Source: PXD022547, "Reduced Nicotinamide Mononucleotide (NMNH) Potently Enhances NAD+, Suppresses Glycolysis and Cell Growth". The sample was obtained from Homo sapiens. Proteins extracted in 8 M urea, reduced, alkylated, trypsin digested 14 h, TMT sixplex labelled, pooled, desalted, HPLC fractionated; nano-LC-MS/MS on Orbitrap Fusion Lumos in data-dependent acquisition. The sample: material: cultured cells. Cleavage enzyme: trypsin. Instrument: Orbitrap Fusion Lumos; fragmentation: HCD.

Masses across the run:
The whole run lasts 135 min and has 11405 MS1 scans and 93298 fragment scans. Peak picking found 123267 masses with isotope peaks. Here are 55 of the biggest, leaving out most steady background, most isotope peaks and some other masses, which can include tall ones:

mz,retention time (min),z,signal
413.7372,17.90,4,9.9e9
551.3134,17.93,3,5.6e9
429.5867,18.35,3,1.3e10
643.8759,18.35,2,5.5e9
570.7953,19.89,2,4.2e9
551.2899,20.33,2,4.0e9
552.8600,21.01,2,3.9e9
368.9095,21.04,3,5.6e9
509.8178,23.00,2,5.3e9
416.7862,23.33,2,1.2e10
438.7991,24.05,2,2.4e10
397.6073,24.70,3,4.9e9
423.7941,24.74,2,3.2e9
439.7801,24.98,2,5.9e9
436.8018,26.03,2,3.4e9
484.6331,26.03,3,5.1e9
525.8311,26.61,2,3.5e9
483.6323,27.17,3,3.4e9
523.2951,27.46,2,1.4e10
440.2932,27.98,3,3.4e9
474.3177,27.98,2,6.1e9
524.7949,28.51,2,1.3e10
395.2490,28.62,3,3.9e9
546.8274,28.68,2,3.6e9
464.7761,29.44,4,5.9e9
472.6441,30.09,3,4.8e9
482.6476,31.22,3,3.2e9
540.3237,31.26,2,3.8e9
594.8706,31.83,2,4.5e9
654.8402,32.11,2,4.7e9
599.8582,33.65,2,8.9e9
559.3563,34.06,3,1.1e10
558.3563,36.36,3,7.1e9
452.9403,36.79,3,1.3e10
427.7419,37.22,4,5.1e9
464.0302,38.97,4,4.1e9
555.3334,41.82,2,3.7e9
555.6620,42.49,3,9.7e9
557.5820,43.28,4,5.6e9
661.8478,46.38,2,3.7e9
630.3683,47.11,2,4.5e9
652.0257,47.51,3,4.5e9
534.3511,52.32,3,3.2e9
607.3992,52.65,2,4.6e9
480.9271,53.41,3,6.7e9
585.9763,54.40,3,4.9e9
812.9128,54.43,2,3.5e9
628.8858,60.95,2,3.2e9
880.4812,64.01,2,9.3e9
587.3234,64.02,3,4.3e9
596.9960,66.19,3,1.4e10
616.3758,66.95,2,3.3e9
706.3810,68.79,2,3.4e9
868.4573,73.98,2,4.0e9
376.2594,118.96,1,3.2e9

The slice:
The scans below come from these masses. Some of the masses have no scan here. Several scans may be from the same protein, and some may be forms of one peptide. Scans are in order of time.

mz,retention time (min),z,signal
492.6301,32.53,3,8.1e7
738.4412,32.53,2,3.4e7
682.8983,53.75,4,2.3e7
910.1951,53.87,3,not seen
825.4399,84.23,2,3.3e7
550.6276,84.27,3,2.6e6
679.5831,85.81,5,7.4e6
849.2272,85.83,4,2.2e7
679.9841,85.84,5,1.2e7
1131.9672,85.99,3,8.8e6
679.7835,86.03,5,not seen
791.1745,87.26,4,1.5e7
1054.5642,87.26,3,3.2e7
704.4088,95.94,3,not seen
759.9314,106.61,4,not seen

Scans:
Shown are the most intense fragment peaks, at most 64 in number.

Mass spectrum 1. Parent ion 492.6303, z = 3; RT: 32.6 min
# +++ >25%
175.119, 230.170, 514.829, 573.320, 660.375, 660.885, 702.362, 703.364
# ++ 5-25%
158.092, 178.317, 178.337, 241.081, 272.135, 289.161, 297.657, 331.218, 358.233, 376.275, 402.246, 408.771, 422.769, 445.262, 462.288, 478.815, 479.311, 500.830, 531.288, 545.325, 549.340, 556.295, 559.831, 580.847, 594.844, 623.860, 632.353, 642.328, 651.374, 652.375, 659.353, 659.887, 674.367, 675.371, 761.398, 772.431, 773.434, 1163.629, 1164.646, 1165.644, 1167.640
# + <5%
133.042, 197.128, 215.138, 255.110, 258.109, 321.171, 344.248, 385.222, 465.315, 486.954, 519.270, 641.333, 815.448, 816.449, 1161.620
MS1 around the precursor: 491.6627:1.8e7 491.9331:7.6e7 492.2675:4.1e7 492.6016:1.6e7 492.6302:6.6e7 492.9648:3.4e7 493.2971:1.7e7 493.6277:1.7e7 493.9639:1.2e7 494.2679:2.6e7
Match: (tmt)-QK(tmt)ELAC(cam)LR
Match confidence: 0.99
Labelled peaks:
175.119: y1
519.270: y4
632.353: y5
761.398: y6
559.831: y7^2+
358.233: b1
422.769: b3^2+
479.311: b4^2+
514.829: b5^2+
594.844: b6^2+
158.092: y1-NH3
486.954: precursor-NH3^3+
133.042: imm. C(cam)
230.170: cleaved tag

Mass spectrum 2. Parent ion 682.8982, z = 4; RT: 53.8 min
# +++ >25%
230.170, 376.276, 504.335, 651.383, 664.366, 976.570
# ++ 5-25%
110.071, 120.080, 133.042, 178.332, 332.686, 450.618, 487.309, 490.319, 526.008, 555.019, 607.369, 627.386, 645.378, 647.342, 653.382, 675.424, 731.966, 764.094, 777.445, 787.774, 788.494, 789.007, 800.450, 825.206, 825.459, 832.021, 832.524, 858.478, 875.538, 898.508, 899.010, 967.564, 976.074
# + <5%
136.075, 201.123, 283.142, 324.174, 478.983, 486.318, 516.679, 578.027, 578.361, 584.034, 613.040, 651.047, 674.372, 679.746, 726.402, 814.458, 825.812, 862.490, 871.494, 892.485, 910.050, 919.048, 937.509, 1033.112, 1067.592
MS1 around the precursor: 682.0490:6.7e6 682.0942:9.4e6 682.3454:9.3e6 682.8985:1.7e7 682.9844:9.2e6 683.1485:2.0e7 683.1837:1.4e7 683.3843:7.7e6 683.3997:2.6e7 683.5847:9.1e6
Match: (tmt)-FK(tmt)K(tmt)EEILSSSDIC(cam)QK(tmt)
Match confidence: 0.99
Labelled peaks:
376.276: y1
504.335: y2
664.366: y3
332.686: y3^2+
777.445: y4
892.485: y5
675.424: b5^2+
450.618: b5^3+
731.966: b6^2+
526.008: b7^3+
832.021: b8^2+
555.019: b8^3+
875.538: b9^2+
584.034: b9^3+
919.048: b10^2+
613.040: b10^3+
976.570: b11^2+
651.383: b11^3+
1033.112: b12^2+
487.309: y2-NH3
647.342: y3-NH3
324.174: y3-NH3^2+
910.050: b10-H2O^2+
967.564: b11-H2O^2+
201.123: int(LS)
120.080: imm. F
133.042: imm. C(cam)
230.170: cleaved tag
832.524: b8^2+ isotope

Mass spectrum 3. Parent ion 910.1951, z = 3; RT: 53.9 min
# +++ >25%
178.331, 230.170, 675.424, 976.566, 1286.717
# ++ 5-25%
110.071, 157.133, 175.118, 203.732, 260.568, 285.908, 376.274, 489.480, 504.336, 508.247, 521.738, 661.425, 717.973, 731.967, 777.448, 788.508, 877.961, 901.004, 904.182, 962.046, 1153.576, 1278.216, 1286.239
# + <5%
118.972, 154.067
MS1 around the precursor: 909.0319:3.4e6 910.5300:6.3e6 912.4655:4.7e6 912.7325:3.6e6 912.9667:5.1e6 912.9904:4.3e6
Same neutral mass as scan 2, in a different charge state and at about the same time. Shared peaks include scan 2's b5^2+, b6^2+, b11^2+, y1, y2 and y4.
Match: (tmt)-FK(tmt)K(tmt)EEILSSSDIC(cam)QK(tmt)
Match confidence: 0.90
Labelled peaks:
376.274: y1
504.336: y2
777.448: y4
1153.576: y8
675.424: b5^2+
731.967: b6^2+
788.508: b7^2+
976.566: b11^2+
904.182: precursor-H2O^3+
230.170: cleaved tag

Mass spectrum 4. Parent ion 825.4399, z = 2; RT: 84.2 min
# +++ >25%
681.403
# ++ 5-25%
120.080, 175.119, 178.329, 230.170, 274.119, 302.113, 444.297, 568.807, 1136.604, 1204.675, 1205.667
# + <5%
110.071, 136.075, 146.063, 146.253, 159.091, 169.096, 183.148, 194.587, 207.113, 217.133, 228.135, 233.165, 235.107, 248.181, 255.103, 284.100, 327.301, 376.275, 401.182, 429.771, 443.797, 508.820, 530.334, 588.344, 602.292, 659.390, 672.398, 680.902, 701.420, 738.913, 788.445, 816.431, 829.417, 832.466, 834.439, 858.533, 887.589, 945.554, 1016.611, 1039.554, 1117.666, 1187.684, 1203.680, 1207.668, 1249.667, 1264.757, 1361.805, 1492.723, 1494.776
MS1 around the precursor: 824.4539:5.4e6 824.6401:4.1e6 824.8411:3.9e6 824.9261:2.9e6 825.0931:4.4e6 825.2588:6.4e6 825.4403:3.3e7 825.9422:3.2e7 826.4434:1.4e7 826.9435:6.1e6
Match: (ac)-MDPFTEK(tmt)LLER
Match confidence: 0.99
Labelled peaks:
175.119: y1
530.334: y4
887.589: y5
444.297: y5^2+
1016.611: y6
508.820: y6^2+
1117.666: y7
1264.757: y8
1361.805: y9
681.403: y9^2+
738.913: y10^2+
672.398: y9-H2O^2+
146.063: a1
816.431: precursor-H2O^2+
945.554: int(PFTEK(tmt)L)
120.080: imm. F
230.170: cleaved tag

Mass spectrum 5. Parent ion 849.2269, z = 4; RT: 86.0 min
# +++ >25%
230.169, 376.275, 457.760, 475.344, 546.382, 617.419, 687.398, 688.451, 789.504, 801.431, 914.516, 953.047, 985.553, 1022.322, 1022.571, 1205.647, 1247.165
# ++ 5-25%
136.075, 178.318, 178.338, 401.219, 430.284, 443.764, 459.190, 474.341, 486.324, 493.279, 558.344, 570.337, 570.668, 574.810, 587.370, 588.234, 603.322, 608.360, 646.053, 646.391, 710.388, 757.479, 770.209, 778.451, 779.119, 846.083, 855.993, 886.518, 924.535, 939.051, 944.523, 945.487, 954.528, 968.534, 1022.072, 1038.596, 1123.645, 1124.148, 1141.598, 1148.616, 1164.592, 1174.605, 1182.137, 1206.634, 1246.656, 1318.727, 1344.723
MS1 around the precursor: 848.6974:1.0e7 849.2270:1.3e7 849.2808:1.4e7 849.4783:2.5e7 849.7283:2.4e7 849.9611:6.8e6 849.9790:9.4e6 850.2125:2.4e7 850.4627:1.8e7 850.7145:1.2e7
Match: (tmt)-SLQENIAYGLTQK(tmt)PTMEEITAAAVK(tmt)
Match confidence: 0.99
Labelled peaks:
376.275: y1
475.344: y2
546.382: y3
617.419: y4
688.451: y5
789.504: y6
1038.596: y15^2+
1123.645: y17^2+
430.284: b2
558.344: b3
801.431: b5
914.516: b6
985.553: b7
1148.616: b8
1205.647: b9
1318.727: b10
953.047: b13^2+
1182.137: b17^2+
1246.656: b18^2+
968.534: b7-NH3
1344.723: b20-H2O^2+
886.518: a6
459.190: int(PTME)
486.324: int(QK(tmt))
587.370: int(TQK(tmt))
588.234: int(PTMEE)
136.075: imm. Y
230.169: cleaved tag
1124.148: y17^2+ isotope
1247.165: b18^2+ isotope

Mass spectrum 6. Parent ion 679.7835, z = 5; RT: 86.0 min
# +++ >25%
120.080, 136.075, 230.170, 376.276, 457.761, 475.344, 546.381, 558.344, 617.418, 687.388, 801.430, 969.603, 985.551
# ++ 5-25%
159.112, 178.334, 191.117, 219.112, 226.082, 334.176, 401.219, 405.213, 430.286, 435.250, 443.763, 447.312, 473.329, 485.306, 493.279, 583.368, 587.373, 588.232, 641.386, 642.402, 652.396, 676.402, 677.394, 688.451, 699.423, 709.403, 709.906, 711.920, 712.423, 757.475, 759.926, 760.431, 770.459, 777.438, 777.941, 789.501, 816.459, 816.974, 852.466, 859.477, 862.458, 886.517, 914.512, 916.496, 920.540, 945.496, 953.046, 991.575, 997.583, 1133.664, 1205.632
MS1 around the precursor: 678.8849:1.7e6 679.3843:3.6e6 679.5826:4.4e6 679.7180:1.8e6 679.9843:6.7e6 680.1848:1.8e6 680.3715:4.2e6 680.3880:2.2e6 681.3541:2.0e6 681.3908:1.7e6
Match: (tmt)-SLQENIAYGLTQK(tmt)PTMEEITAAAVK(tmt) as its M+1 isotope
Match confidence: 0.99
Labelled peaks:
376.276: y1
475.344: y2
546.381: y3
617.418: y4
688.451: y5
789.501: y6
430.286: b2
558.344: b3
687.388: b4
801.430: b5
914.512: b6
985.551: b7
1205.632: b9
953.046: b13^2+
886.517: a6
334.176: int(YGL)
405.213: int(IAYG)
587.373: int(TQK(tmt))
588.232: int(PTMEE)
136.075: imm. Y
230.170: cleaved tag

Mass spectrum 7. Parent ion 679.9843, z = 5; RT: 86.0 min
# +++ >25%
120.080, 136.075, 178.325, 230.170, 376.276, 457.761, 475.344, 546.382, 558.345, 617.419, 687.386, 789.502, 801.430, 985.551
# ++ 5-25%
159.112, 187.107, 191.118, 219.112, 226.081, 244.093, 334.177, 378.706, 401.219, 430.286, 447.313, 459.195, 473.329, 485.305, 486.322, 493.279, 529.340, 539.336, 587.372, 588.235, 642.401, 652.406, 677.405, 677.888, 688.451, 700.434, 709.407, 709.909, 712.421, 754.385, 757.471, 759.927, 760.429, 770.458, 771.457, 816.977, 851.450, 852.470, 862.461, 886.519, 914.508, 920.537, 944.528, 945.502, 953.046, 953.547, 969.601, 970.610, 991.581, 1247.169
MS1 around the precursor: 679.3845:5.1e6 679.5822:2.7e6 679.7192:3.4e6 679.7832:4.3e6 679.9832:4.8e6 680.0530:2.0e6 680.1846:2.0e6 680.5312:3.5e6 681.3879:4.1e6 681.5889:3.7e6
Match: (tmt)-SLQENIAYGLTQK(tmt)PTMEEITAAAVK(tmt) as its M+2 isotope
Match confidence: 0.99
Labelled peaks:
376.276: y1
475.344: y2
546.382: y3
617.419: y4
688.451: y5
789.502: y6
430.286: b2
558.345: b3
687.386: b4
801.430: b5
914.508: b6
985.551: b7
953.046: b13^2+
944.528: b13-NH3^2+
886.519: a6
226.081: int(EN-H2O)
244.093: int(EN)
334.177: int(YGL)
486.322: int(QK(tmt))
587.372: int(TQK(tmt))
588.235: int(PTMEE)
136.075: imm. Y
230.170: cleaved tag
953.547: b13^2+ isotope

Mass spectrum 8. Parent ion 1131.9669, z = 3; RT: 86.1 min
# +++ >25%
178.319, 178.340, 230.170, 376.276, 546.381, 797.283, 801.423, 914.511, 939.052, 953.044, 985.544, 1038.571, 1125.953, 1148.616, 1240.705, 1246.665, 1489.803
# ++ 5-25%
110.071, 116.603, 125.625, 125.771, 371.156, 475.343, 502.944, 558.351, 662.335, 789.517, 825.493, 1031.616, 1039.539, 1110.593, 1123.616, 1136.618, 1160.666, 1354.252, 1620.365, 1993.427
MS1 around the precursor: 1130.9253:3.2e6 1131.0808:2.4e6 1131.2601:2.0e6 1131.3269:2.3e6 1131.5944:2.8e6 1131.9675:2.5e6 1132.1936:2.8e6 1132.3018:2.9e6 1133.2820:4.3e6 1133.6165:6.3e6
Same neutral mass as scan 5, in a different charge state and at about the same time. Shared peaks include scan 5's b7, b8, b13^2+, b18^2+, y1, y2, y3 and y6.
Match: (tmt)-SLQENIAYGLTQK(tmt)PTMEEITAAAVK(tmt)
Match confidence: 0.99
Labelled peaks:
376.276: y1
475.343: y2
546.381: y3
789.517: y6
1031.616: y8
1160.666: y9
1489.803: y12
1240.705: y19^2+
1354.252: y21^2+
558.351: b3
801.423: b5
914.511: b6
985.544: b7
1148.616: b8
953.044: b13^2+
1246.665: b18^2+
1125.953: precursor-H2O^3+
230.170: cleaved tag

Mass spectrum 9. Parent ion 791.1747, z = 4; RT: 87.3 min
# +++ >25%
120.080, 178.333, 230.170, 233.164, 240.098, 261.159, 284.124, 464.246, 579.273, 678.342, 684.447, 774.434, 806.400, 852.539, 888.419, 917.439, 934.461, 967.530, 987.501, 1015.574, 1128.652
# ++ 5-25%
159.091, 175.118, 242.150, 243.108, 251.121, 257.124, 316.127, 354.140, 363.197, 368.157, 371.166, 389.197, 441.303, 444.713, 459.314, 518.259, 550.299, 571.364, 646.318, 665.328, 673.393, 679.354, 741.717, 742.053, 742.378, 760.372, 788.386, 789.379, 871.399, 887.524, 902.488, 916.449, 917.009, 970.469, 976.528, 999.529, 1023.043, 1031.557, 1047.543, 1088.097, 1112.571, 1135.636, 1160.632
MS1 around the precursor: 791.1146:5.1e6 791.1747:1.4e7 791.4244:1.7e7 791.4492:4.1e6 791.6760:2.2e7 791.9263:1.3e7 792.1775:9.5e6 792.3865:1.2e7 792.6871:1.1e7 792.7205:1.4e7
Match: FLEQQNQVLQTK(tmt)WELLQQVDTSTR
Match confidence: 0.99
Labelled peaks:
175.118: y1
363.197: y3
464.246: y4
579.273: y5
678.342: y6
806.400: y7
934.461: y8
1047.543: y9
1160.632: y10
917.009: y13^2+
967.530: y14^2+
1031.557: y15^2+
1088.097: y16^2+
261.159: b2
518.259: b4
646.318: b5
760.372: b6
888.419: b7
987.501: b8
788.386: y7-H2O
789.379: y7-NH3
916.449: y8-H2O
917.439: y8-NH3
1023.043: y15-NH3^2+
871.399: b7-NH3
970.469: b8-NH3
233.164: a2
242.150: int(LQ)
243.108: int(QN)
257.124: int(QQ)
316.127: int(WE)
371.166: int(QQN)
441.303: int(TK(tmt)-H2O)
459.314: int(TK(tmt))
774.434: int(TK(tmt)WE)
120.080: imm. F
159.091: imm. W
230.170: cleaved tag

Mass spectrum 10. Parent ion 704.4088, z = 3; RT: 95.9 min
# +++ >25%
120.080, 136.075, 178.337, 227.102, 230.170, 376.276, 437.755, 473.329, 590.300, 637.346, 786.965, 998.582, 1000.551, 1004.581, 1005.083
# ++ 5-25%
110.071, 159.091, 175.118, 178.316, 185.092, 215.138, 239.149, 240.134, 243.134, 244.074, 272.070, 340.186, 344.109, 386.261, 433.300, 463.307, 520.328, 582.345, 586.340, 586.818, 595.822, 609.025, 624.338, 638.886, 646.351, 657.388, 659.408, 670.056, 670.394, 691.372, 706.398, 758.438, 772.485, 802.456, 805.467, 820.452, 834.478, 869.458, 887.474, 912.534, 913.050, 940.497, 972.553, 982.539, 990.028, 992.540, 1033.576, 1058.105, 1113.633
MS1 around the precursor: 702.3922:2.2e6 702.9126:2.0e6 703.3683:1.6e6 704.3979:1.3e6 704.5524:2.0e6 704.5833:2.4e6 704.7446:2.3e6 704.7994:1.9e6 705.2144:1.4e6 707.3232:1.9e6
Match: (tmt)-SGSELPSILPEIWPK(tmt)
Match confidence: 0.99
Labelled peaks:
376.276: y1
473.329: y2
659.408: y3
772.485: y4
998.582: y6
590.300: b4
887.474: b7
1000.551: b8
1113.633: b9
869.458: b7-H2O
982.539: b8-H2O
972.553: a8
340.186: int(ELP)
159.091: imm. W
230.170: cleaved tag

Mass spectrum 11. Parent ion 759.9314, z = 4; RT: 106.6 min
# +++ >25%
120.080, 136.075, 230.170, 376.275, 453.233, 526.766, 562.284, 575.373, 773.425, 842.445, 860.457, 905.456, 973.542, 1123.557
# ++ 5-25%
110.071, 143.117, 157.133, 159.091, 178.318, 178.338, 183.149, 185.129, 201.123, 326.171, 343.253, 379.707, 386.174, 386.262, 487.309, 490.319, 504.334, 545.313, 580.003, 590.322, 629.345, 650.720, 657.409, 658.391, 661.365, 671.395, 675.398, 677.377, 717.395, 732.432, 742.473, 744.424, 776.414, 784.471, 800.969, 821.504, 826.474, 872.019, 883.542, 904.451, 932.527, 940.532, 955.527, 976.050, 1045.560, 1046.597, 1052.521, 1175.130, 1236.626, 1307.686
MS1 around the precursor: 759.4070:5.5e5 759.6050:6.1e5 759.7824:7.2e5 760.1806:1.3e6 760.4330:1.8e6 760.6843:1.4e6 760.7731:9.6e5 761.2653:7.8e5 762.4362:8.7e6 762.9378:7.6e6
Match: (tmt)-SLDLDSIIAEVK(tmt)AQYEDIAQK(tmt)
Match confidence: 0.99
Labelled peaks:
376.275: y1
504.334: y2
575.373: y3
932.527: y6
826.474: y10^2+
940.532: y12^2+
976.050: y13^2+
545.313: b3
658.391: b4
773.425: b5
860.457: b6
973.542: b7
872.019: b12^2+
1175.130: b17^2+
487.309: y2-NH3
842.445: b6-H2O
955.527: b7-H2O
136.075: imm. Y
230.170: cleaved tag

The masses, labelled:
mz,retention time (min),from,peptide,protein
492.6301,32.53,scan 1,(tmt)-QK(tmt)ELAC(cam)LR,ANLN
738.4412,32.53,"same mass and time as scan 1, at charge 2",(tmt)-QK(tmt)ELAC(cam)LR,ANLN
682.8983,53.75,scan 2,(tmt)-FK(tmt)K(tmt)EEILSSSDIC(cam)QK(tmt),PMS2
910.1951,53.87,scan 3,(tmt)-FK(tmt)K(tmt)EEILSSSDIC(cam)QK(tmt),PMS2
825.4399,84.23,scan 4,(ac)-MDPFTEK(tmt)LLER,ANLN
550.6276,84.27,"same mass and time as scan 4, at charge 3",(ac)-MDPFTEK(tmt)LLER,ANLN
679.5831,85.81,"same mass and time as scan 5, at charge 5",(tmt)-SLQENIAYGLTQK(tmt)PTMEEITAAAVK(tmt),TAP1
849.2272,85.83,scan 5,(tmt)-SLQENIAYGLTQK(tmt)PTMEEITAAAVK(tmt),TAP1
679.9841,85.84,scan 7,(tmt)-SLQENIAYGLTQK(tmt)PTMEEITAAAVK(tmt) as its M+2 isotope,TAP1
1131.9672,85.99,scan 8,(tmt)-SLQENIAYGLTQK(tmt)PTMEEITAAAVK(tmt),TAP1
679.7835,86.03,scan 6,(tmt)-SLQENIAYGLTQK(tmt)PTMEEITAAAVK(tmt) as its M+1 isotope,TAP1
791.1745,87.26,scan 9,FLEQQNQVLQTK(tmt)WELLQQVDTSTR,"KRT1 (or a close relative), a contaminant"
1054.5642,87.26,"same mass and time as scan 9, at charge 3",FLEQQNQVLQTK(tmt)WELLQQVDTSTR,"KRT1 (or a close relative), a contaminant"
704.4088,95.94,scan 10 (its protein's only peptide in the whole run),(tmt)-SGSELPSILPEIWPK(tmt),CDCA5 (rests on one peptide)
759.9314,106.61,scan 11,(tmt)-SLDLDSIIAEVK(tmt)AQYEDIAQK(tmt),"KRT1 (or a close relative), a contaminant"

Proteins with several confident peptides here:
- Scans 1 and 4: 2 peptides of Anillin (ANLN, Q9NQW6). These scans cover residues 1-11 and 432-439 of its 1124 residues.
- Scans 9 and 11: 2 peptides of Keratin, type II cytoskeletal 1 (KRT1, P04264), a common contaminant. These scans cover residues 200-223 and 344-364 of its 644 residues.